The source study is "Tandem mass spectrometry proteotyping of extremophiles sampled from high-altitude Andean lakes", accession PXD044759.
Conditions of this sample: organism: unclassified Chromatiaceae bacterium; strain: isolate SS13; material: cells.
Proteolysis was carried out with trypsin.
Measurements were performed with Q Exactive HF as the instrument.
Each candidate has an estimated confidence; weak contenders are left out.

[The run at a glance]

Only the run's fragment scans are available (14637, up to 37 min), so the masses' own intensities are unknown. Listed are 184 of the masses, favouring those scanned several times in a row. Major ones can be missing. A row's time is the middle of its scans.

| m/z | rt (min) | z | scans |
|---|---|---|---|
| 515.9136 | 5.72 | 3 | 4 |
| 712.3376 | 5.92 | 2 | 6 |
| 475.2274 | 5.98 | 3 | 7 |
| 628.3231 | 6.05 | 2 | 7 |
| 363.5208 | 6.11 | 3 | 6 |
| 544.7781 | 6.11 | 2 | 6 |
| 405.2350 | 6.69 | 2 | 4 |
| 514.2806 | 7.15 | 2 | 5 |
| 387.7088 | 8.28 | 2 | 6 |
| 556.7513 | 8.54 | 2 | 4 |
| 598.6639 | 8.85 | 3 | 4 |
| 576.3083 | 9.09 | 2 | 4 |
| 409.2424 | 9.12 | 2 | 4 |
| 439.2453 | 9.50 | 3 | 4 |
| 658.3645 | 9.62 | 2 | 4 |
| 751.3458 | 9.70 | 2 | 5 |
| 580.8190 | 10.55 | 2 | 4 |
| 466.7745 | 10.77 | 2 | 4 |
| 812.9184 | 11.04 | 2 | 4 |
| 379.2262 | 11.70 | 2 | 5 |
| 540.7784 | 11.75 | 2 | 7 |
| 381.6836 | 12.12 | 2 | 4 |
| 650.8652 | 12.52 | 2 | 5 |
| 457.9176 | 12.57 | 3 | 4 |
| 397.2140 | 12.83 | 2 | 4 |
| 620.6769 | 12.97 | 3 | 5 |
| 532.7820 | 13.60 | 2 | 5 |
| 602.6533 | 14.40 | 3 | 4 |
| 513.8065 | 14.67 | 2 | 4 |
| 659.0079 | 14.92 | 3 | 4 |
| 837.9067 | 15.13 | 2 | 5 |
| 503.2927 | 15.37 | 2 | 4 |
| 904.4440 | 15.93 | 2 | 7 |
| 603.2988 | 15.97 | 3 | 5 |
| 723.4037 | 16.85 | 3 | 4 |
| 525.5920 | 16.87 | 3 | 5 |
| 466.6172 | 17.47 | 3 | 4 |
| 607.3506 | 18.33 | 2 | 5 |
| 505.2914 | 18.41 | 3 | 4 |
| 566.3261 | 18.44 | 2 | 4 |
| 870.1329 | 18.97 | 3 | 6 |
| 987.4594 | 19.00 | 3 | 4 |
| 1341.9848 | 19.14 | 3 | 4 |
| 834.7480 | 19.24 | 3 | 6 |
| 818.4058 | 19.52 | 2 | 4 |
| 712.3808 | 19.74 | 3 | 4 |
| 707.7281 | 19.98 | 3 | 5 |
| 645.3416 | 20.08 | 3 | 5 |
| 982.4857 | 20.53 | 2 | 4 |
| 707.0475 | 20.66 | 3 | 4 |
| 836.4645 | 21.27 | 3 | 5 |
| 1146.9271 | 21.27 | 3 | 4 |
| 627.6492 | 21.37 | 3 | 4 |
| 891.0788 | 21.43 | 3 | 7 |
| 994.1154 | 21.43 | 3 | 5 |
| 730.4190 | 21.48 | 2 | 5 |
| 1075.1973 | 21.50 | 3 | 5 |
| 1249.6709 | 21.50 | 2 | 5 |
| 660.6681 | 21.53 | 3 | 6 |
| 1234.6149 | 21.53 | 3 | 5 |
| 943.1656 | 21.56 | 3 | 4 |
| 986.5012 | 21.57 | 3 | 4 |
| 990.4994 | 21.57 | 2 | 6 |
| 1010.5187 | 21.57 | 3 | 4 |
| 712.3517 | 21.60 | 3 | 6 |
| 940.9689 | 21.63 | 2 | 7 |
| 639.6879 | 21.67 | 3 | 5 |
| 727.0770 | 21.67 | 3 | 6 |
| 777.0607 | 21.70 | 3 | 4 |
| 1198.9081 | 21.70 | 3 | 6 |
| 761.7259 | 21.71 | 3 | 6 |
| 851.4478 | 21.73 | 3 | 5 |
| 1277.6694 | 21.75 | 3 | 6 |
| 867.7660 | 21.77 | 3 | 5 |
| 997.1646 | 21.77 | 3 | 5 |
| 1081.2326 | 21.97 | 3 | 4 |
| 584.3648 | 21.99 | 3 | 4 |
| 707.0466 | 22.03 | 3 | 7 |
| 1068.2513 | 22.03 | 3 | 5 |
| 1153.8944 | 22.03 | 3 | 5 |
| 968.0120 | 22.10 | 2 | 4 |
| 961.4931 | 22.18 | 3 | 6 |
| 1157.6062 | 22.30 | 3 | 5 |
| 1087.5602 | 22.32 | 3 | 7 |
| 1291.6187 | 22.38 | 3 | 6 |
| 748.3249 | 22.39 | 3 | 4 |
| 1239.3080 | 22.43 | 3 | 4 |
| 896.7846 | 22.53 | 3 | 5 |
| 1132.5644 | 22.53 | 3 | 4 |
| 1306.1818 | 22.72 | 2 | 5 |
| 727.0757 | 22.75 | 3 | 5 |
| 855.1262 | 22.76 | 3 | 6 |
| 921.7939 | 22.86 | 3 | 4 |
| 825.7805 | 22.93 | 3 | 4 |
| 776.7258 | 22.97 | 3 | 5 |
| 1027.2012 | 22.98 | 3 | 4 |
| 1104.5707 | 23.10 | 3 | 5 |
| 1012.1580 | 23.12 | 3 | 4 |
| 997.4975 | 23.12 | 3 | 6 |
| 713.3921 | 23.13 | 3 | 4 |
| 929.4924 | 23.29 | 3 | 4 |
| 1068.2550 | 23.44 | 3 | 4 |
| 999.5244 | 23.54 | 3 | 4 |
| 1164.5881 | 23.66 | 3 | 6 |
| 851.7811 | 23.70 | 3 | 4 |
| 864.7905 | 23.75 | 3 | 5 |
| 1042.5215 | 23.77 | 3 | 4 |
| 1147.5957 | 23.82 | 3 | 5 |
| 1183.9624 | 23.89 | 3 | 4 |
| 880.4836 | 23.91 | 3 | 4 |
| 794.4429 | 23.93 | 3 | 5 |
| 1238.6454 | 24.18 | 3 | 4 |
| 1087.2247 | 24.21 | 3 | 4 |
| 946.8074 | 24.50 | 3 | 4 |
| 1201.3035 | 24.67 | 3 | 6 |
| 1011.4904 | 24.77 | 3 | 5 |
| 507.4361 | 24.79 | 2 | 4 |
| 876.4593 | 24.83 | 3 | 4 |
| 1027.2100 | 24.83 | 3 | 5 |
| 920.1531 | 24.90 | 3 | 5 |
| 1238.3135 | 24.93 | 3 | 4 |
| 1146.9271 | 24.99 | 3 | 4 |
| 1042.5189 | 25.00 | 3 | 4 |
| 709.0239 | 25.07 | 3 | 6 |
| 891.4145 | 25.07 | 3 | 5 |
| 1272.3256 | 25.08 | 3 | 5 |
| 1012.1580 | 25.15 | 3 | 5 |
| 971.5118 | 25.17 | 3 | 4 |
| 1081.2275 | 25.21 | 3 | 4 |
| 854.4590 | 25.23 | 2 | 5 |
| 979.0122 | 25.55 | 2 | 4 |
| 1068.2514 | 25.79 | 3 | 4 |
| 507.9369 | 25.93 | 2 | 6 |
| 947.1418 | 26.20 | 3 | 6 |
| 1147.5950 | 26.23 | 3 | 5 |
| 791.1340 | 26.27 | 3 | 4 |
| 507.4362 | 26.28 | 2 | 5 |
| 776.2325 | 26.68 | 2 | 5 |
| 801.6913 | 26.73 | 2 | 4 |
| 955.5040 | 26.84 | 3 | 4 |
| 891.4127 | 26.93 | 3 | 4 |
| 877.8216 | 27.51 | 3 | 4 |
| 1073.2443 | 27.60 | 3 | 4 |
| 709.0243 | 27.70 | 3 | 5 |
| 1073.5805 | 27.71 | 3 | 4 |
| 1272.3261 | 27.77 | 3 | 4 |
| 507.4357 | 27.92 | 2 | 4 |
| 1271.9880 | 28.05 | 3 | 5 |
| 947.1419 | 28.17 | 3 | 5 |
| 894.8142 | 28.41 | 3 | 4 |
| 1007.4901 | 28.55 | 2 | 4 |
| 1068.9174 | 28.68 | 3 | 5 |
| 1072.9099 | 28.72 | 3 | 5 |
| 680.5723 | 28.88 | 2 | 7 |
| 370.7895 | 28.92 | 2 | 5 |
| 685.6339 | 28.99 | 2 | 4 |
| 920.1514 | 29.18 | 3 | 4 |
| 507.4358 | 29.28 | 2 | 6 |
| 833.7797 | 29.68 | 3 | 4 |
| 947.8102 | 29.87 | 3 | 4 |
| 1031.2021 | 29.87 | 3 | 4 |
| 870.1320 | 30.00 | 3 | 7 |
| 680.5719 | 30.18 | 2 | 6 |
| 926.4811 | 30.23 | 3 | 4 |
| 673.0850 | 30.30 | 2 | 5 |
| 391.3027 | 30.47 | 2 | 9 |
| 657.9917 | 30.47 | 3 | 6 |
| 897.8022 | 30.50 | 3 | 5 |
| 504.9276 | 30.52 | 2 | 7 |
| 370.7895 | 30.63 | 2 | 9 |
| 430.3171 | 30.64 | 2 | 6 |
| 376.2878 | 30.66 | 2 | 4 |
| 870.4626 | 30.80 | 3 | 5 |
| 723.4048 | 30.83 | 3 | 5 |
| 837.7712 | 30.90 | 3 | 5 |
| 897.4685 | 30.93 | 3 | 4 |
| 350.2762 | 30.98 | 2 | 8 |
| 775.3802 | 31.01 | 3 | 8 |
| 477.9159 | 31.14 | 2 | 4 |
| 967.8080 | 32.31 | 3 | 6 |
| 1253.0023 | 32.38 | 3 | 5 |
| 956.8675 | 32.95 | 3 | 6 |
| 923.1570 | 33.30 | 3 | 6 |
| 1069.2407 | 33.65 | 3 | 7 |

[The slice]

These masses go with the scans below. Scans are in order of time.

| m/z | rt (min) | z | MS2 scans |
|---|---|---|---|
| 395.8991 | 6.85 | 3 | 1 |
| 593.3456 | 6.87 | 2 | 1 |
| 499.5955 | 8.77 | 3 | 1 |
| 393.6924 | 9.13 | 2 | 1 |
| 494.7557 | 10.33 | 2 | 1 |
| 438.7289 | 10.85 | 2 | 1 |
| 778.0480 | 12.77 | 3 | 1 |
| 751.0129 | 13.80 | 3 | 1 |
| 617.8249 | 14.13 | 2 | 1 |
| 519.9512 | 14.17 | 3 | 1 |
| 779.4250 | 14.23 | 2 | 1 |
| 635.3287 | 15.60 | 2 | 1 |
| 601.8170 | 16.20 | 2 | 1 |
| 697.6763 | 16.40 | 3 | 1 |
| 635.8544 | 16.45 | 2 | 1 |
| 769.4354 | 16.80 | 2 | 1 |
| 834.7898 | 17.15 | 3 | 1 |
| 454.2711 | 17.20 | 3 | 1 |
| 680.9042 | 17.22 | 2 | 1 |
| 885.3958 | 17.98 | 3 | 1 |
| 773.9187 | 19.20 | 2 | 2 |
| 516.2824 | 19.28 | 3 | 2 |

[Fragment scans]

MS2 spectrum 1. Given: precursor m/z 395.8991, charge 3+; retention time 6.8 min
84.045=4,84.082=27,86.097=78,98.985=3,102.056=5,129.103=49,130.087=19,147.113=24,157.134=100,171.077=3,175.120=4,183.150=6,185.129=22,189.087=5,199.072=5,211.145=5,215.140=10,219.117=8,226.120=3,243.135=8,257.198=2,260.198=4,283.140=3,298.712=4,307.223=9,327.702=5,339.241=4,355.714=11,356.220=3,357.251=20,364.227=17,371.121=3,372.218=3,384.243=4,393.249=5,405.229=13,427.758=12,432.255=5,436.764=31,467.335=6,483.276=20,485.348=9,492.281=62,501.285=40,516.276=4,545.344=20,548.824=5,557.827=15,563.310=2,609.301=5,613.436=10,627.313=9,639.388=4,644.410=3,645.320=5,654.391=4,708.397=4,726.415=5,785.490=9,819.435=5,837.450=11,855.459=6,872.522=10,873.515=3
Interpreted peaks:
* 147.11 = y1
* 260.20 = y2
* 357.25 = y3
* 485.35 = y4
* 613.44 = y5
* 307.22 = y5 2+
* 785.49 = y7
* 393.25 = y7 2+
* 872.52 = y8
* 436.76 = y8 2+
* 501.29 = y9 2+
* 557.83 = y10 2+
* 372.22 = y10 3+
* 185.13 = b2
* 129.10 = y1-H2O
* 130.09 = y1-NH3
* 339.24 = y3-H2O
* 467.34 = y4-H2O
* 298.71 = y5-NH3 2+
* 356.22 = y6-NH3 2+
* 384.24 = y7-H2O 2+
* 427.76 = y8-H2O 2+
* 492.28 = y9-H2O 2+
* 548.82 = y10-H2O 2+
* 157.13 = a2
* 183.15 = internal-PI-CO
* 211.15 = internal-PI
* 215.14 = internal-LE-CO
* 243.14 = internal-LE
* 257.20 = internal-KK
* 84.05 = imm(E-H2O)
* 84.08 = imm(K-NH3)
* 86.10 = imm(L/I)
* 102.06 = imm(E)
Possible sequences:
1. ALESGDKKPIK, probability 0.99

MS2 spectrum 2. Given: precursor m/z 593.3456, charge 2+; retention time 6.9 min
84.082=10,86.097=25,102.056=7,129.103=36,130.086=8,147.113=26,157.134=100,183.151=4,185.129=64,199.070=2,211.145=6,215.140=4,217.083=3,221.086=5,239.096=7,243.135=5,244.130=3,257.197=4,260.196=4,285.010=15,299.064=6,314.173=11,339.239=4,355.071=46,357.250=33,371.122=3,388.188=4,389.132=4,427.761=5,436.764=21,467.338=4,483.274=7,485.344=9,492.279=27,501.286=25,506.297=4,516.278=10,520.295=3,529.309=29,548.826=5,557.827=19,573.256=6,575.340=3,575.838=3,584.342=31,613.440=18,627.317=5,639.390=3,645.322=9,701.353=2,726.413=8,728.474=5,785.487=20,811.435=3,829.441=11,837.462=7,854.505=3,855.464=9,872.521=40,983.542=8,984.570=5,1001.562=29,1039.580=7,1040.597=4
Same neutral mass as scan 1, at another charge and at about the same time. The peaks in common include scan 1's y3, y4, y5, y7, y8, y8 2+, y9 2+ and y10 2+.
Interpreted peaks:
* 147.11 = y1
* 260.20 = y2
* 357.25 = y3
* 485.34 = y4
* 613.44 = y5
* 728.47 = y6
* 785.49 = y7
* 872.52 = y8
* 436.76 = y8 2+
* 1001.56 = y9
* 501.29 = y9 2+
* 557.83 = y10 2+
* 185.13 = b2
* 314.17 = b3
* 573.26 = b6
* 701.35 = b7
* 829.44 = b8
* 1039.58 = b10
* 520.30 = b10 2+
* 129.10 = y1-H2O
* 130.09 = y1-NH3
* 339.24 = y3-H2O
* 467.34 = y4-H2O
* 854.51 = y8-H2O
* 427.76 = y8-H2O 2+
* 983.54 = y9-H2O
* 492.28 = y9-H2O 2+
* 548.83 = y10-H2O 2+
* 811.44 = b8-H2O
* 157.13 = a2
* 584.34 = prec-H2O 2+
* 183.15 = internal-PI-CO
* 199.07 = internal-ES-H2O
* 211.15 = internal-PI
* 215.14 = internal-LE-CO
* 217.08 = internal-ES
* 243.14 = internal-LE
* 244.13 = internal-DK
* 257.20 = internal-KK
* 389.13 = internal-ESGD
* 84.08 = imm(K-NH3)
* 86.10 = imm(L/I)
* 102.06 = imm(E)
Possible sequences:
1. ALESGDKKPIK, probability 0.99

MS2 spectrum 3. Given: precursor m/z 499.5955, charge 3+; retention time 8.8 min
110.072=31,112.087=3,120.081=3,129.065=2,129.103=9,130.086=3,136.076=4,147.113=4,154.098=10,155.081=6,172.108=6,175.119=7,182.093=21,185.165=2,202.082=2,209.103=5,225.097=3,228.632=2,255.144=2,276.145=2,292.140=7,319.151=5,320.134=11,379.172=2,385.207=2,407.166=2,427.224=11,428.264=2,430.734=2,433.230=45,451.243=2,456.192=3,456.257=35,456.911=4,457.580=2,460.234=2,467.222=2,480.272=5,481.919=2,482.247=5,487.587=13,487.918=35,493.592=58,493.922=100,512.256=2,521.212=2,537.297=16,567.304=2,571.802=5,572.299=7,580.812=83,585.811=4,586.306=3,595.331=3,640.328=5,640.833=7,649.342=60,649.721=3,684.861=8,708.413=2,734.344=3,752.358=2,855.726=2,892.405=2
Interpreted peaks:
* 175.12 = y1
* 456.26 = y4
* 228.63 = y4 2+
* 480.27 = y8 2+
* 537.30 = y9 2+
* 580.81 = y10 2+
* 649.34 = y11 2+
* 433.23 = y11 3+
* 684.86 = y12 2+
* 456.91 = y12 3+
* 255.14 = y2-NH3
* 595.33 = y5-NH3
* 708.41 = y6-NH3
* 571.80 = y10-H2O 2+
* 572.30 = y10-NH3 2+
* 640.83 = y11-NH3 2+
* 182.09 = b2-H2O
* 319.15 = b3-H2O
* 320.13 = b3-NH3
* 407.17 = b4-NH3
* 521.21 = b5-NH3
* 512.26 = b9-H2O 2+
* 172.11 = a2
* 493.59 = prec-H2O 3+
* 493.92 = prec-NH3 3+
* 202.08 = internal-SN
* 209.10 = internal-AH
* 225.10 = internal-HS
* 110.07 = imm(H)
* 112.09 = imm(R-NH3)
* 120.08 = imm(F)
Possible sequences:
1. QAHSNSFLRPSPR, probability 0.99

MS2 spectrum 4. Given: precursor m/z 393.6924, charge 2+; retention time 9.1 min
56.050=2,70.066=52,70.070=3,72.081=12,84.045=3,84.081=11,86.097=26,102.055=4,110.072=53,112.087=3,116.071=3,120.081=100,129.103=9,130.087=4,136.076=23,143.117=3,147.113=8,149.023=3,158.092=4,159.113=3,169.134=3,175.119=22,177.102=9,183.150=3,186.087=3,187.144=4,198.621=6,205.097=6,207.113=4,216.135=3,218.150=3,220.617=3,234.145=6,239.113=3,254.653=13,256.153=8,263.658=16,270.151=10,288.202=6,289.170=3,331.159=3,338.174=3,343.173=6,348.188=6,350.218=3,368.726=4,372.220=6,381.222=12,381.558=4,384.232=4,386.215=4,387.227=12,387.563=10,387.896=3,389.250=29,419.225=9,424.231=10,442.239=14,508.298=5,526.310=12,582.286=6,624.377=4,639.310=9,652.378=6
Interpreted peaks:
* 147.11 = y1
* 234.15 = y2
* 348.19 = y3
* 419.23 = y4
* 582.29 = y5
* 639.31 = y6
* 205.10 = b2
* 129.10 = y1-H2O
* 130.09 = y1-NH3
* 216.14 = y2-H2O
* 331.16 = y3-NH3
* 177.10 = a2
* 84.08 = imm(K-NH3)
* 120.08 = imm(F)
* 136.08 = imm(Y)
Possible sequences:
1. FGYANSK, probability 0.95
Another precursor seems to contribute: EGRVPLHTLR, 3+, precursor 393.23. Ions: y1 175.12, y2 288.20, b3 343.17, y3 389.25, b4 442.24, y4 526.31, b6 652.38

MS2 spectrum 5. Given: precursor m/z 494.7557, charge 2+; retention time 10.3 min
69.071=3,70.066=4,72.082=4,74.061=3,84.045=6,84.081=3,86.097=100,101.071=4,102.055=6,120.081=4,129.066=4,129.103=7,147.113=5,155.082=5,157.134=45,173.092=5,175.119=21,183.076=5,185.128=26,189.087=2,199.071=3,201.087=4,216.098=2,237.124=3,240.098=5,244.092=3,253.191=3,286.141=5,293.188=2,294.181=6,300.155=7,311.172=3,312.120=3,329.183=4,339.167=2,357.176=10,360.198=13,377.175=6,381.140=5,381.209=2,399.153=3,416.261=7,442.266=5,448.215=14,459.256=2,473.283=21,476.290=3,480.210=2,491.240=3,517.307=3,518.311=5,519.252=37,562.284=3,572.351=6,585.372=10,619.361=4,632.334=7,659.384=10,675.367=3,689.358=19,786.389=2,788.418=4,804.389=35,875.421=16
Interpreted peaks:
* 175.12 = y1
* 377.18 = y3
* 448.22 = y4
* 519.25 = y5
* 632.33 = y6
* 689.36 = y7
* 804.39 = y8
* 875.42 = y9
* 185.13 = b2
* 300.16 = b3
* 357.18 = b4
* 339.17 = b4-H2O
* 157.13 = a2
* 329.18 = a4
* 244.09 = internal-ADG
* 286.14 = internal-DGL
* 86.10 = imm(L/I)
Possible sequences:
1. IADGLAASDR, probability 0.99

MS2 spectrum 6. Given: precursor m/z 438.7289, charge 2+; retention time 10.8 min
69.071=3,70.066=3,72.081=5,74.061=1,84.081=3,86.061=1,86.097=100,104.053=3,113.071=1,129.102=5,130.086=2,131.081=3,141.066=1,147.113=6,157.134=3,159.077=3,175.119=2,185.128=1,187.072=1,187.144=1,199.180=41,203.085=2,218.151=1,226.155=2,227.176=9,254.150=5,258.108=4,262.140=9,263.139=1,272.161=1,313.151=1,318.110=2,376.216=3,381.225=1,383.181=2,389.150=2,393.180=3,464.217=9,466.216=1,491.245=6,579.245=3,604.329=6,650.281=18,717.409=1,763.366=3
Interpreted peaks:
* 147.11 = y1
* 262.14 = y2
* 393.18 = y3
* 464.22 = y4
* 579.25 = y5
* 650.28 = y6
* 763.37 = y7
* 227.18 = b2
* 129.10 = y1-H2O
* 130.09 = y1-NH3
* 199.18 = a2
* 157.13 = internal-IA-CO
* 159.08 = internal-AD-CO
* 185.13 = internal-IA
* 187.07 = internal-AD
* 203.09 = internal-AM
* 258.11 = internal-ADA
* 318.11 = internal-DAM
* 389.15 = internal-ADAM
* 84.08 = imm(K-NH3)
* 86.10 = imm(L/I)
* 104.05 = imm(M)
Possible sequences:
1. IIADAMDK, probability 0.99

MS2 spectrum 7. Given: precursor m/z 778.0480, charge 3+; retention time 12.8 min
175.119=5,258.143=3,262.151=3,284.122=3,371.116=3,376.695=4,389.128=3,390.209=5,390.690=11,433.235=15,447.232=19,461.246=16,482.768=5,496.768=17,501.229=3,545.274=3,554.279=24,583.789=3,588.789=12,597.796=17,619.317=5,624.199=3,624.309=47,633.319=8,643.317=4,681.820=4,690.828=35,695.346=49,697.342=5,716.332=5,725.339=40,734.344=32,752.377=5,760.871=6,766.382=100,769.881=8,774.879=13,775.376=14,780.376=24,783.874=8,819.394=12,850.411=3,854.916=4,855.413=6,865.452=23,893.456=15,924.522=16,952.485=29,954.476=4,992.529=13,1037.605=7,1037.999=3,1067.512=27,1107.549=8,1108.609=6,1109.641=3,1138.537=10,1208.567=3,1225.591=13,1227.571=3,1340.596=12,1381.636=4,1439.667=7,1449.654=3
Interpreted peaks:
* 175.12 = y1
* 262.15 = y2
* 390.21 = y3
* 461.25 = y4
* 624.31 = y5
* 695.35 = y6
* 766.38 = y7
* 865.45 = y8
* 433.24 = y8 2+
* 952.49 = y9
* 1067.51 = y10
* 1138.54 = y11
* 1225.59 = y12
* 1340.60 = y13
* 1439.67 = y14
* 1038.00 = y19 2+
* 258.14 = b3
* 643.32 = b6
* 780.38 = b7
* 390.69 = b7 2+
* 893.46 = b8
* 447.23 = b8 2+
* 992.53 = b9
* 496.77 = b9 2+
* 1107.55 = b10
* 554.28 = b10 2+
* 597.80 = b11 2+
* 633.32 = b12 2+
* 690.83 = b13 2+
* 734.34 = b14 2+
* 783.87 = b15 2+
* 819.39 = b16 2+
* 854.92 = b17 2+
* 545.27 = b10-H2O 2+
* 588.79 = b11-H2O 2+
* 681.82 = b13-H2O 2+
* 1449.65 = b14-H2O
* 725.34 = b14-H2O 2+
* 774.88 = b15-H2O 2+
* 752.38 = a7
* 389.13 = internal-DSAD
* 775.38 = b15-H2O 2+ 13C
* 855.41 = b17 2+ 13C
Possible sequences:
1. TGVNDRHIVDSADSVAAYAQSR, probability 0.99

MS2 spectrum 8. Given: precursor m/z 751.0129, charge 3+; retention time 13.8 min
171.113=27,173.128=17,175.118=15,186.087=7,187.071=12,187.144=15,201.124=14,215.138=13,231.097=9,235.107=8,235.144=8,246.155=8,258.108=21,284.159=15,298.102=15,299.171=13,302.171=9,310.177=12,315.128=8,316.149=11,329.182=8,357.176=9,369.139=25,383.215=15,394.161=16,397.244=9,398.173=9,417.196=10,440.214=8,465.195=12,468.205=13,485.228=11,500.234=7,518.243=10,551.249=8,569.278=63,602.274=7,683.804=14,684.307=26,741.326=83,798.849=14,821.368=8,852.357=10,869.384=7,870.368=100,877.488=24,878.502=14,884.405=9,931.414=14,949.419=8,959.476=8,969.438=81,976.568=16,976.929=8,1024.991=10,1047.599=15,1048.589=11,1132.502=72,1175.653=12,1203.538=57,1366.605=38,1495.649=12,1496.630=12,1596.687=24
Interpreted peaks:
* 175.12 = y1
* 246.16 = y2
* 383.22 = y3
* 569.28 = y5
* 684.31 = y6
* 741.33 = y7
* 870.37 = y8
* 969.44 = y9
* 1132.50 = y10
* 1203.54 = y11
* 602.27 = y11 2+
* 1366.61 = y12
* 683.80 = y12 2+
* 1495.65 = y13
* 1596.69 = y14
* 798.85 = y14 2+
* 976.93 = y17 2+
* 299.17 = b3
* 852.36 = y8-H2O
* 173.13 = internal-VT-CO
* 186.09 = internal-QG
* 187.07 = internal-GE
* 201.12 = internal-VT
* 231.10 = internal-TE
* 235.11 = internal-YA
* 258.11 = internal-EQ
* 315.13 = internal-QGE
* 329.18 = internal-QVT
* 357.18 = internal-EQV
* 394.16 = internal-TEY
* 398.17 = internal-YAY
* 465.20 = internal-TEYA
Possible sequences:
1. LQGEQVTEYAYVEGDGEHAR, probability 0.95

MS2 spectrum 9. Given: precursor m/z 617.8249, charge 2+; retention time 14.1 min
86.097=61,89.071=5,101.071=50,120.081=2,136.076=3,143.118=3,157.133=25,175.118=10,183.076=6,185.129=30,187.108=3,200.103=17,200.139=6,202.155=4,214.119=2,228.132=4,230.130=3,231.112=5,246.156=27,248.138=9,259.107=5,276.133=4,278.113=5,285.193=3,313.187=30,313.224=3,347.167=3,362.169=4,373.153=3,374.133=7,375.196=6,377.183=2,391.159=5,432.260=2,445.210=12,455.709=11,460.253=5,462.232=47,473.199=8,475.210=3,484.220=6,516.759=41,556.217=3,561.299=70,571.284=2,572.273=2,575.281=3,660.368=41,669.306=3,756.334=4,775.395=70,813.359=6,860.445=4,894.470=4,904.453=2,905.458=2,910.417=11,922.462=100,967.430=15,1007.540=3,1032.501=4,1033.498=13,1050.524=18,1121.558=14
Interpreted peaks:
* 175.12 = y1
* 246.16 = y2
* 375.20 = y3
* 462.23 = y4
* 561.30 = y5
* 660.37 = y6
* 775.40 = y7
* 922.46 = y8
* 1050.52 = y9
* 1121.56 = y10
* 185.13 = b2
* 313.19 = b3
* 460.25 = b4
* 575.28 = b5
* 860.45 = b8
* 904.45 = y8-H2O
* 1032.50 = y9-H2O
* 1033.50 = y9-NH3
* 516.76 = y9-H2O 2+
* 157.13 = a2
* 285.19 = a3
* 432.26 = a4
* 187.11 = internal-VS
* 200.10 = internal-AQ
* 248.14 = internal-QF-CO
* 276.13 = internal-QF
* 362.17 = internal-FDV
* 391.16 = internal-QFD
* 86.10 = imm(L/I)
* 101.07 = imm(Q)
* 120.08 = imm(F)
* 905.46 = y8-H2O 13C
Possible sequences:
1. IAQFDVVSEAR, probability 0.99

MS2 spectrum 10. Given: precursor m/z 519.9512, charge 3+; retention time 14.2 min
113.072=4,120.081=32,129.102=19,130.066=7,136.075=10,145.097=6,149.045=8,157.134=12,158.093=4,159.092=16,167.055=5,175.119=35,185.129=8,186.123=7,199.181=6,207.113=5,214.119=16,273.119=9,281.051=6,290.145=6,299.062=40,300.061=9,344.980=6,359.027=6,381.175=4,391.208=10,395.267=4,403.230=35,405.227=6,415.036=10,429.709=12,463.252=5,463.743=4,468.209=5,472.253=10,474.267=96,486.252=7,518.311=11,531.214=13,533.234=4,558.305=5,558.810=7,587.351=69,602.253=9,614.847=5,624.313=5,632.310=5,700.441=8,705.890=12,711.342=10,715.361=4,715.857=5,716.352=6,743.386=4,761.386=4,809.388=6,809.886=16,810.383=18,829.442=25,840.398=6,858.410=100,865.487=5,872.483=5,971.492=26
Interpreted peaks:
* 175.12 = y1
* 290.15 = y2
* 403.23 = y3
* 474.27 = y4
* 587.35 = y5
* 700.44 = y6
* 872.48 = y8
* 705.89 = y13 2+
* 391.21 = b3
* 743.39 = b7
* 858.41 = b8
* 429.71 = b8 2+
* 971.49 = b9
* 486.25 = b9 2+
* 158.09 = y1-NH3
* 273.12 = y2-NH3
* 840.40 = b8-H2O
* 207.11 = a2
* 157.13 = internal-LA-CO
* 185.13 = internal-LA
* 468.21 = internal-PPTGD
* 120.08 = imm(F)
Possible sequences:
1. FSRPPTGDILAIDR, probability 0.99

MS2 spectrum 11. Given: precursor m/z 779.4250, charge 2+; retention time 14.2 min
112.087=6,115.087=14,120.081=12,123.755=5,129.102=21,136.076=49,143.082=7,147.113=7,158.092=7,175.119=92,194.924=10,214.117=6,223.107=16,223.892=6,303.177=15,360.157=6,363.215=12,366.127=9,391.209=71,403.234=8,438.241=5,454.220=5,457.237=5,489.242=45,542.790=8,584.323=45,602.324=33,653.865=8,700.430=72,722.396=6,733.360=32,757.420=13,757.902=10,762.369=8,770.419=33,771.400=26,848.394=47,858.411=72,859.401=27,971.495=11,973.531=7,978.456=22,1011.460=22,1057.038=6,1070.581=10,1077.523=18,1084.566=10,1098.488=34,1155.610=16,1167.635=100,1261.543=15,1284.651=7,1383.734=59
Same neutral mass as scan 10, in a different charge state and at about the same time. Shared peaks include that scan's b3, b8, b9, y1, y3 and y6.
Interpreted peaks:
* 175.12 = y1
* 403.23 = y3
* 700.43 = y6
* 973.53 = y9
* 1070.58 = y10
* 1167.64 = y11
* 584.32 = y11 2+
* 391.21 = b3
* 858.41 = b8
* 971.50 = b9
* 1084.57 = b10
* 542.79 = b10 2+
* 1155.61 = b11
* 1383.73 = b13
* 158.09 = y1-NH3
* 457.24 = y4-NH3
* 653.87 = y12-NH3 2+
* 363.22 = a3
* 770.42 = prec-H2O 2+
* 112.09 = imm(R-NH3)
* 120.08 = imm(F)
Possible sequences:
1. FSRPPTGDILAIDR, probability 0.99

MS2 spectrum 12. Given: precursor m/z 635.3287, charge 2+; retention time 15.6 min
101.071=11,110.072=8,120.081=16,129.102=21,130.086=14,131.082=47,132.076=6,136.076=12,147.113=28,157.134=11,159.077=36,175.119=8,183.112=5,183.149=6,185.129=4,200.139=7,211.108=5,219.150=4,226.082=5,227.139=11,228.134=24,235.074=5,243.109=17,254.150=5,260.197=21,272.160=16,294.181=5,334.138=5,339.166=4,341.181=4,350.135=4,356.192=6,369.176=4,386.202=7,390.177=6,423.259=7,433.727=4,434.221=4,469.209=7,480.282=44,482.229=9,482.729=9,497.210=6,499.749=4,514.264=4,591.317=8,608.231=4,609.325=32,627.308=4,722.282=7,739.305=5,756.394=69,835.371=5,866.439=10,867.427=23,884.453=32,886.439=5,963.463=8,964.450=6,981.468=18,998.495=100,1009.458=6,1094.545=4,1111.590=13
Interpreted peaks:
* 147.11 = y1
* 260.20 = y2
* 423.26 = y3
* 480.28 = y4
* 609.33 = y5
* 756.39 = y6
* 884.45 = y7
* 998.50 = y8
* 499.75 = y8 2+
* 159.08 = b2
* 272.16 = b3
* 386.20 = b4
* 514.26 = b5
* 129.10 = y1-H2O
* 130.09 = y1-NH3
* 591.32 = y5-H2O
* 866.44 = y7-H2O
* 867.43 = y7-NH3
* 433.73 = y7-H2O 2+
* 434.22 = y7-NH3 2+
* 981.47 = y8-NH3
* 1094.55 = y9-NH3
* 254.15 = b3-H2O
* 369.18 = b4-NH3
* 131.08 = a2
* 157.13 = internal-AI-CO
* 185.13 = internal-AI
* 200.14 = internal-IN-CO
* 228.13 = internal-IN
* 243.11 = internal-NQ
* 334.14 = internal-FEG
* 350.14 = internal-EGY
* 356.19 = internal-INQ
* 390.18 = internal-NQF
* 101.07 = imm(Q)
* 120.08 = imm(F)
* 136.08 = imm(Y)
Possible sequences:
1. SAINQFEGYIK, probability 0.99

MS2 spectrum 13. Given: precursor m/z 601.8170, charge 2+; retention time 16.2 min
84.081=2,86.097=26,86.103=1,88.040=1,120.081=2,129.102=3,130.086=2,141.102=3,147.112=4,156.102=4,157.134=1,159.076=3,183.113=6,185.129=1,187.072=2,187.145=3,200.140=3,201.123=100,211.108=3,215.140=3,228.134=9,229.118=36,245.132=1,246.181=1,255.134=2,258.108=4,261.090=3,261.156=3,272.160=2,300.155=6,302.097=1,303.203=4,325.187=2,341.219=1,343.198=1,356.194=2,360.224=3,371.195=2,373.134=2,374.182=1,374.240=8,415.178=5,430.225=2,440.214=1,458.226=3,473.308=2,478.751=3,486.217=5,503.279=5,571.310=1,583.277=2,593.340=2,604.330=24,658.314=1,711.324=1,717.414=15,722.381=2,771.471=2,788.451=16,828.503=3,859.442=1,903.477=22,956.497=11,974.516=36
Interpreted peaks:
* 147.11 = y1
* 246.18 = y2
* 303.20 = y3
* 374.24 = y4
* 503.28 = y5
* 604.33 = y6
* 717.41 = y7
* 788.45 = y8
* 903.48 = y9
* 974.52 = y10
* 229.12 = b2
* 300.16 = b3
* 415.18 = b4
* 486.22 = b5
* 129.10 = y1-H2O
* 130.09 = y1-NH3
* 956.50 = y10-H2O
* 478.75 = y10-H2O 2+
* 211.11 = b2-H2O
* 88.04 = a1
* 201.12 = a2
* 272.16 = a3
* 458.23 = a5
* 157.13 = internal-IA-CO
* 159.08 = internal-AD-CO
* 185.13 = internal-IA
* 187.07 = internal-AD
* 187.15 = internal-IT-CO
* 215.14 = internal-IT
* 228.13 = internal-AGV
* 258.11 = internal-ADA
* 371.20 = internal-IADA
* 84.08 = imm(K-NH3)
* 86.10 = imm(L/I)
Possible sequences:
1. DIADAITEAGVK, probability 0.99

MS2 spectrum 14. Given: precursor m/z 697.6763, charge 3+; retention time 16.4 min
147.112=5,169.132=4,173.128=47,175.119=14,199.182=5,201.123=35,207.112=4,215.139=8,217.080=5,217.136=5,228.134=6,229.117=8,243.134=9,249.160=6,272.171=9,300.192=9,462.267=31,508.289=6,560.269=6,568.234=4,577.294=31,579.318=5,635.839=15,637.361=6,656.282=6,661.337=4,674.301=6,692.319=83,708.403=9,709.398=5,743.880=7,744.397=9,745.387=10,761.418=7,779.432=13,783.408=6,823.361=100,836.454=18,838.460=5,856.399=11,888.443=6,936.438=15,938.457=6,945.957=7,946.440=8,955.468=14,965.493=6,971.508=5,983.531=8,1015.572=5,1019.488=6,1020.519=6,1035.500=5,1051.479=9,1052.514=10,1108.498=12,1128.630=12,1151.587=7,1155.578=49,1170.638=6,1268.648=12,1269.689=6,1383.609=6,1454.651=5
Interpreted peaks:
* 175.12 = y1
* 462.27 = y4
* 577.29 = y5
* 692.32 = y6
* 823.36 = y7
* 936.44 = y8
* 1051.48 = y9
* 1108.50 = y10
* 1383.61 = y13
* 1454.65 = y14
* 945.96 = y18 2+
* 201.12 = b2
* 300.19 = b3
* 637.36 = b6
* 708.40 = b7
* 779.43 = b8
* 836.45 = b9
* 983.53 = b10
* 1155.58 = b12
* 1268.65 = b13
* 560.27 = y5-NH3
* 674.30 = y6-H2O
* 761.42 = b8-H2O
* 173.13 = a2
* 229.12 = internal-DI
Possible sequences:
1. SIVLSHAAGFGDIMDDSTVR, probability 0.98

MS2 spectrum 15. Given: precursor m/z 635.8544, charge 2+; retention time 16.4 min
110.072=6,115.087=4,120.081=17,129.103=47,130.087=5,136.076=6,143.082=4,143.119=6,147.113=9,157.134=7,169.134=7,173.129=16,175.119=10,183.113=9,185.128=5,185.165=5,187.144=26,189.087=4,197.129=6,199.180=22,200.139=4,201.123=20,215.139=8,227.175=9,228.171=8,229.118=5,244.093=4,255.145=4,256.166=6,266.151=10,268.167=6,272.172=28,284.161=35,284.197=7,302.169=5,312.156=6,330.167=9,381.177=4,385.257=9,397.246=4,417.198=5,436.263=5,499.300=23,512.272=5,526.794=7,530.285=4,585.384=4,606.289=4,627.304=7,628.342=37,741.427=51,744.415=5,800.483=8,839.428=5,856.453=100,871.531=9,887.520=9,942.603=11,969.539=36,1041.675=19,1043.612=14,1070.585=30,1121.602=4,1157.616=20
Interpreted peaks:
* 175.12 = y1
* 272.17 = y2
* 385.26 = y3
* 499.30 = y4
* 628.34 = y5
* 741.43 = y6
* 856.45 = y7
* 969.54 = y8
* 1070.59 = y9
* 1157.62 = y10
* 201.12 = b2
* 302.17 = b3
* 530.29 = b5
* 255.15 = y2-NH3
* 839.43 = y7-NH3
* 526.79 = y9-H2O 2+
* 183.11 = b2-H2O
* 284.16 = b3-H2O
* 397.25 = b4-H2O
* 512.27 = b5-H2O
* 173.13 = a2
* 187.14 = internal-TL-CO
* 189.09 = internal-ST
* 197.13 = internal-TL-H2O
* 215.14 = internal-TL
* 229.12 = internal-LD
* 244.09 = internal-EN
* 312.16 = internal-TLD-H2O
* 330.17 = internal-TLD
* 417.20 = internal-STLD
Possible sequences:
1. ISTLDLENLPR, probability 0.99

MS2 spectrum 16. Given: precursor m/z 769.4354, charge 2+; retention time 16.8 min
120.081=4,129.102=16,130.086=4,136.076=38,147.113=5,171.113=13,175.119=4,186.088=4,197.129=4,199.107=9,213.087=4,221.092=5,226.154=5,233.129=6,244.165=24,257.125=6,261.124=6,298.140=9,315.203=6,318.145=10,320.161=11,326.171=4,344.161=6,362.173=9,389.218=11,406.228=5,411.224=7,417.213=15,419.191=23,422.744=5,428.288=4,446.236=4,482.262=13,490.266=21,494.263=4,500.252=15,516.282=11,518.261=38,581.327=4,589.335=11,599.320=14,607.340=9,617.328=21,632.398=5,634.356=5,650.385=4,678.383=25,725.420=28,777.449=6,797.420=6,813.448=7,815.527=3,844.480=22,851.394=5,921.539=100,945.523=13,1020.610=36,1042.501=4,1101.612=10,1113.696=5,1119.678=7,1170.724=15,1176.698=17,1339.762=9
Interpreted peaks:
* 147.11 = y1
* 244.17 = y2
* 315.20 = y3
* 428.29 = y4
* 725.42 = y7
* 921.54 = y9
* 1020.61 = y10
* 1119.68 = y11
* 1176.70 = y12
* 1339.76 = y13
* 199.11 = b2
* 362.17 = b3
* 419.19 = b4
* 518.26 = b5
* 617.33 = b6
* 813.45 = b8
* 129.10 = y1-H2O
* 130.09 = y1-NH3
* 226.15 = y2-H2O
* 344.16 = b3-H2O
* 500.25 = b5-H2O
* 599.32 = b6-H2O
* 171.11 = a2
* 490.27 = a5
* 589.34 = a6
* 197.13 = internal-VP
* 221.09 = internal-YG
* 233.13 = internal-PY-CO
* 261.12 = internal-PY
* 298.14 = internal-PAE
* 318.15 = internal-PYG
* 320.16 = internal-YGV
* 411.22 = internal-PAEI
* 417.21 = internal-PYGV
* 482.26 = internal-PAEIA
* 494.26 = internal-PVPAE
* 516.28 = internal-PYGVV
* 607.34 = internal-PVPAEI
* 136.08 = imm(Y)
Possible sequences:
1. TPYGVVPVPAEIAPK, probability 0.99

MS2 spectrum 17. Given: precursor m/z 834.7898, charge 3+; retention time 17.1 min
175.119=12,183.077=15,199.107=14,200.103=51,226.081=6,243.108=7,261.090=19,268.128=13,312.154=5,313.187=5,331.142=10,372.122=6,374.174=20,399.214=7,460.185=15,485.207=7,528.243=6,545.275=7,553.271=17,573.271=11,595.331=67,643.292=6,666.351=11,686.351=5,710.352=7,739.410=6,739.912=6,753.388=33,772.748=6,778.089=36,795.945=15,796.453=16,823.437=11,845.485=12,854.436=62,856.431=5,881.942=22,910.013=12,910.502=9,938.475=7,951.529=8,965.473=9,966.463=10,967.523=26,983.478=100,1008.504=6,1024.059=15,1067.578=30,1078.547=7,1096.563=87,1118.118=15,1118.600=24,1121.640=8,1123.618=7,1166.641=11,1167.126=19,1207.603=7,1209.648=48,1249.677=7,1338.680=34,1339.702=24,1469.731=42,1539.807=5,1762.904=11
Interpreted peaks:
* 175.12 = y1
* 399.21 = y3
* 595.33 = y5
* 710.35 = y6
* 823.44 = y7
* 951.53 = y8
* 1121.64 = y10
* 1249.68 = y11
* 739.41 = y13 2+
* 795.95 = y14 2+
* 845.49 = y15 2+
* 910.01 = y16 2+
* 967.52 = y17 2+
* 1024.06 = y18 2+
* 1067.58 = y19 2+
* 1118.12 = y20 2+
* 1166.64 = y21 2+
* 778.09 = y21 3+
* 666.35 = b7-H2O
* 312.15 = internal-DPV
* 643.29 = internal-PTSLDE
* 739.91 = y13 2+ 13C
* 796.45 = y14 2+ 13C
Possible sequences:
1. VAPTSLDEVIEVQGLKLDPVSHR, probability 0.99

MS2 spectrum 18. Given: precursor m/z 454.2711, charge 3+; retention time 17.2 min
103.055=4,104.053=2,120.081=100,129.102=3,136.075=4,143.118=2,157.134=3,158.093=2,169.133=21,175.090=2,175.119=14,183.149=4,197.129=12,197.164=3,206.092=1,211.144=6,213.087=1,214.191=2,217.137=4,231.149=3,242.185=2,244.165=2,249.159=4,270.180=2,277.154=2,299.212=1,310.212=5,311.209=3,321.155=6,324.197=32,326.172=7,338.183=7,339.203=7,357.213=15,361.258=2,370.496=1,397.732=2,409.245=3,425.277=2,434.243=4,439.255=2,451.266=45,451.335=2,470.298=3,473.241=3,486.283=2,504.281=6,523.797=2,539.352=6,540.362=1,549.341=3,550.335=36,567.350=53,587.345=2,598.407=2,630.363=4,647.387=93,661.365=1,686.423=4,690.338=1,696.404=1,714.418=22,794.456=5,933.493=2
Interpreted peaks:
* 175.12 = y1
* 338.18 = y2
* 451.27 = y3
* 550.34 = y4
* 647.39 = y5
* 324.20 = y5 2+
* 794.46 = y6
* 397.73 = y6 2+
* 242.19 = b2
* 357.21 = b3
* 567.35 = b5
* 714.42 = b6
* 158.09 = y1-NH3
* 321.16 = y2-NH3
* 434.24 = y3-NH3
* 630.36 = y5-NH3
* 339.20 = b3-H2O
* 549.34 = b5-H2O
* 696.40 = b6-H2O
* 214.19 = a2
* 539.35 = a5
* 686.42 = a6
* 169.13 = internal-PV-CO
* 183.15 = internal-PL-CO
* 197.13 = internal-PV
* 211.14 = internal-PL
* 213.09 = internal-DP
* 249.16 = internal-LY-CO
* 277.15 = internal-LY
* 310.21 = internal-PVL
* 326.17 = internal-LDP
* 439.26 = internal-LDPL
* 473.24 = internal-DPLF
* 120.08 = imm(F)
* 136.08 = imm(Y)
Possible sequences:
1. KLDPLFPVLYR, probability 0.99

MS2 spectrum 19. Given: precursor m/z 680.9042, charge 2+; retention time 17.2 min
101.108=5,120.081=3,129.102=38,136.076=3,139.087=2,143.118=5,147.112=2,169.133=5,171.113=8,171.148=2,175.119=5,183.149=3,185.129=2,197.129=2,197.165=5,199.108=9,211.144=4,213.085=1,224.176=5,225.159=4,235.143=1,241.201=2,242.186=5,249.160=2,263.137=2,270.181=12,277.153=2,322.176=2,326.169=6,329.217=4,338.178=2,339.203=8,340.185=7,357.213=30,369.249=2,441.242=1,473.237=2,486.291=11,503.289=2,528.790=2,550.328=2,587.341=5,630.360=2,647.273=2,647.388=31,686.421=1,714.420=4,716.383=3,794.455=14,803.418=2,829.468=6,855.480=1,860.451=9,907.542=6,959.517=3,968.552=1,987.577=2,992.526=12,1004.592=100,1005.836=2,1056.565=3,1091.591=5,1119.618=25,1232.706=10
Same neutral mass as scan 18, at another charge and at about the same time. The peaks in common include that scan's b2, b3, b6, y1, y2, y5 and y6.
Interpreted peaks:
* 175.12 = y1
* 338.18 = y2
* 647.39 = y5
* 794.46 = y6
* 907.54 = y7
* 1004.59 = y8
* 1119.62 = y9
* 1232.71 = y10
* 242.19 = b2
* 357.21 = b3
* 714.42 = b6
* 630.36 = y5-NH3
* 224.18 = b2-H2O
* 225.16 = b2-NH3
* 339.20 = b3-H2O
* 340.19 = b3-NH3
* 101.11 = a1
* 329.22 = a3
* 686.42 = a6
* 169.13 = internal-PV-CO
* 183.15 = internal-PL-CO
* 197.13 = internal-PV
* 211.14 = internal-PL
* 213.09 = internal-DP
* 249.16 = internal-LY-CO
* 277.15 = internal-LY
* 326.17 = internal-LDP
* 473.24 = internal-DPLF
* 120.08 = imm(F)
* 136.08 = imm(Y)
Possible sequences:
1. KLDPLFPVLYR, probability 0.99

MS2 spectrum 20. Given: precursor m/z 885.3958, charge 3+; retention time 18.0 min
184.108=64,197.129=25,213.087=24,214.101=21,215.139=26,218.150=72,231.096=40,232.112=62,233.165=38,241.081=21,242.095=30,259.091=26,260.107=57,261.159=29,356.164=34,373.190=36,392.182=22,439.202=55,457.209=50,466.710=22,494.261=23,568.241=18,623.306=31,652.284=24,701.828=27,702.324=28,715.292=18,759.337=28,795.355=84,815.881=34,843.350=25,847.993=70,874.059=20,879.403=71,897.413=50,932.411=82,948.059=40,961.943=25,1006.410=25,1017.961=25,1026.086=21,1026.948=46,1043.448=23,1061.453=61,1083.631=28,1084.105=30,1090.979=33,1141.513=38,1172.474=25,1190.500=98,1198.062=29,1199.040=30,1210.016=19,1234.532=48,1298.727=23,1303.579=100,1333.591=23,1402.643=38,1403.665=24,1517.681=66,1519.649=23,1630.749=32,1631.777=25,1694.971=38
Interpreted peaks:
* 218.15 = y2
* 494.26 = y4
* 623.31 = y5
* 795.36 = y7
* 932.41 = y8
* 466.71 = y8 2+
* 1061.45 = y9
* 1190.50 = y10
* 1303.58 = y11
* 652.28 = y11 2+
* 1402.64 = y12
* 701.83 = y12 2+
* 1517.68 = y13
* 759.34 = y13 2+
* 1630.75 = y14
* 815.88 = y14 2+
* 897.41 = y15 2+
* 961.94 = y16 2+
* 1090.98 = y18 2+
* 1141.51 = y19 2+
* 1198.06 = y20 2+
* 260.11 = b2
* 373.19 = b3
* 1043.45 = y9-H2O
* 1172.47 = y10-H2O
* 1017.96 = y17-NH3 2+
* 242.10 = b2-H2O
* 356.16 = b3-NH3
* 457.21 = b4-NH3
* 715.29 = b6-NH3
* 843.35 = b7-H2O
* 1006.41 = b8-H2O
* 1234.53 = b10-H2O
* 1333.59 = b11-H2O
* 1210.02 = b20-H2O 2+
* 232.11 = a2
* 879.40 = prec-H2O 3+
* 197.13 = internal-LT-H2O
* 213.09 = internal-TE-H2O
* 215.14 = internal-LT
* 231.10 = internal-TE
* 241.08 = internal-EE-H2O
* 259.09 = internal-EE
* 392.18 = internal-YLD
* 702.32 = y12 2+ 13C
Possible sequences:
1. QMLTEEEYLDVLEEHGDEFEAK, probability 0.99

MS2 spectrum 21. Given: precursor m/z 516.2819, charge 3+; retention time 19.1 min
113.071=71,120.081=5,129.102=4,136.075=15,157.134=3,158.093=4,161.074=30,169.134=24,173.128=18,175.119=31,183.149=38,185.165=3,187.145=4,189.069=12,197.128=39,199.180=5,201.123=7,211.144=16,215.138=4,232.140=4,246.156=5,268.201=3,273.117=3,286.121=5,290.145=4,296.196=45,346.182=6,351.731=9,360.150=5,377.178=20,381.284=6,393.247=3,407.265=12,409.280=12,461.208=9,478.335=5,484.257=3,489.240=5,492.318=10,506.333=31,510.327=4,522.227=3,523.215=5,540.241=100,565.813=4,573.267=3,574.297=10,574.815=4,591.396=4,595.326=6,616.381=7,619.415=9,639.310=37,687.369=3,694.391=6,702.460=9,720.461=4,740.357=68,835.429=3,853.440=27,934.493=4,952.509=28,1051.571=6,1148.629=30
Interpreted peaks:
* 175.12 = y1
* 290.15 = y2
* 377.18 = y3
* 540.24 = y4
* 639.31 = y5
* 740.36 = y6
* 853.44 = y7
* 952.51 = y8
* 1051.57 = y9
* 1148.63 = y10
* 574.82 = y10 2+
* 189.07 = b2
* 286.12 = b3
* 595.33 = b6
* 694.39 = b7
* 158.09 = y1-NH3
* 273.12 = y2-NH3
* 360.15 = y3-NH3
* 522.23 = y4-H2O
* 523.22 = y4-NH3
* 835.43 = y7-H2O
* 934.49 = y8-H2O
* 565.81 = y10-H2O 2+
* 161.07 = a2
* 169.13 = internal-PV-CO
* 173.13 = internal-TV-CO
* 183.15 = internal-PI-CO
* 187.15 = internal-IT-CO
* 197.13 = internal-PV
* 201.12 = internal-TV
* 211.14 = internal-PI
* 215.14 = internal-IT
* 296.20 = internal-PVV
* 407.27 = internal-PIPV
* 409.28 = internal-IPVV
* 506.33 = internal-PIPVV
* 510.33 = internal-PVVIT
* 619.42 = internal-PIPVVI
* 136.08 = imm(Y)
Possible sequences:
1. GMPIPVVITVYSDR, probability 0.99
Another precursor seems to contribute: MLQEAVDALLDNGR, 3+, precursor 515.59. Ions: y2 232.14, y3 346.18, y4 461.21, b5 573.27, y5 574.30

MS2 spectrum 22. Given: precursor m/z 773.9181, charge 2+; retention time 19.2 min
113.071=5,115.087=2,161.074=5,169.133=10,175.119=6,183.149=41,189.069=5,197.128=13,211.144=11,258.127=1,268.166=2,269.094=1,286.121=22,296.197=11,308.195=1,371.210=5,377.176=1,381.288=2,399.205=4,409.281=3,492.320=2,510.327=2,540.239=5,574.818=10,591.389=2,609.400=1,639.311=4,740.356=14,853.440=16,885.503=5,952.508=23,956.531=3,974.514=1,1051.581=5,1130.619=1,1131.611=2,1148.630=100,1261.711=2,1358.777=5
The same neutral mass as scan 21, in a different charge state and at about the same time. Shared peaks include scan 21's y4, y5, y6, y7, y8, y9, y10 and y10 2+.
Interpreted peaks:
* 175.12 = y1
* 377.18 = y3
* 540.24 = y4
* 639.31 = y5
* 740.36 = y6
* 853.44 = y7
* 952.51 = y8
* 1051.58 = y9
* 1148.63 = y10
* 574.82 = y10 2+
* 1261.71 = y11
* 1358.78 = y12
* 189.07 = b2
* 286.12 = b3
* 399.21 = b4
* 1130.62 = y10-H2O
* 1131.61 = y10-NH3
* 161.07 = a2
* 258.13 = a3
* 371.21 = a4
* 169.13 = internal-PV-CO
* 183.15 = internal-PI-CO
* 197.13 = internal-PV
* 211.14 = internal-PI
* 296.20 = internal-PVV
* 308.20 = internal-PIP
* 409.28 = internal-IPVV
* 510.33 = internal-PVVIT
* 609.40 = internal-PVVITV
Possible sequences:
1. GMPIPVVITVYSDR, probability 0.99

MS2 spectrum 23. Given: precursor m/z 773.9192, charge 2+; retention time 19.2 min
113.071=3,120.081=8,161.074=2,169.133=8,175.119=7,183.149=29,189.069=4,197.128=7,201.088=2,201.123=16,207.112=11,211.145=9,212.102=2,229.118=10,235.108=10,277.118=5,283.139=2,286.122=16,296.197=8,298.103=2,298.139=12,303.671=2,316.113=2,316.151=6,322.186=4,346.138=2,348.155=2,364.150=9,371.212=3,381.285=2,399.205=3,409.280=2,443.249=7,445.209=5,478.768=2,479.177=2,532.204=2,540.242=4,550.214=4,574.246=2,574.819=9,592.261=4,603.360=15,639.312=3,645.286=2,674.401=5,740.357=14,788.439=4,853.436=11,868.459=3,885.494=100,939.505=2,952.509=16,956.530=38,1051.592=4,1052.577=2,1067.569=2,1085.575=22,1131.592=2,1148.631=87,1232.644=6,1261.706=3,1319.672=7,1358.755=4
The same neutral mass as scan 21, at another charge and at about the same time. The peaks in common include that scan's y1, y4, y5, y6, y7, y8, y10 and y10 2+.
Interpreted peaks:
* 175.12 = y1
* 540.24 = y4
* 639.31 = y5
* 740.36 = y6
* 853.44 = y7
* 952.51 = y8
* 1148.63 = y10
* 574.82 = y10 2+
* 1261.71 = y11
* 1358.76 = y12
* 189.07 = b2
* 286.12 = b3
* 399.21 = b4
* 1131.59 = y10-NH3
* 161.07 = a2
* 371.21 = a4
* 296.20 = internal-PVV
* 409.28 = internal-IPVV
Possible sequences:
1. GMPIPVVITVYSDR, probability 0.99

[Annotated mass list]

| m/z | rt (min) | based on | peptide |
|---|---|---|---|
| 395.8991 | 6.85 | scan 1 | ALESGDKKPIK |
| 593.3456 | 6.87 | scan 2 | ALESGDKKPIK |
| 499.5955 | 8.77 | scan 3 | QAHSNSFLRPSPR |
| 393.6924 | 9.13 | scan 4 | FGYANSK |
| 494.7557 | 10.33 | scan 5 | IADGLAASDR |
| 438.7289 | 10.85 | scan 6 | IIADAMDK |
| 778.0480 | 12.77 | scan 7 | TGVNDRHIVDSADSVAAYAQSR |
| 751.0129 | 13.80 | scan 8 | LQGEQVTEYAYVEGDGEHAR |
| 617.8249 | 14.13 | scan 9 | IAQFDVVSEAR |
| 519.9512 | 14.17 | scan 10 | FSRPPTGDILAIDR |
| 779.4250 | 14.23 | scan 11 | FSRPPTGDILAIDR |
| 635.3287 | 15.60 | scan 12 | SAINQFEGYIK |
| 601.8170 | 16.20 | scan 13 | DIADAITEAGVK |
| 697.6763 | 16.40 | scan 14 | SIVLSHAAGFGDIMDDSTVR |
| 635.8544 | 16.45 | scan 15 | ISTLDLENLPR |
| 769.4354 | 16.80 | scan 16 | TPYGVVPVPAEIAPK |
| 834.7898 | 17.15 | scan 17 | VAPTSLDEVIEVQGLKLDPVSHR |
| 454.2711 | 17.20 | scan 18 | KLDPLFPVLYR |
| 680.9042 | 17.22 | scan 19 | KLDPLFPVLYR |
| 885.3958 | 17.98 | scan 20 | QMLTEEEYLDVLEEHGDEFEAK |
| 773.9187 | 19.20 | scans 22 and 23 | GMPIPVVITVYSDR |
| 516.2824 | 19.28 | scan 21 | GMPIPVVITVYSDR |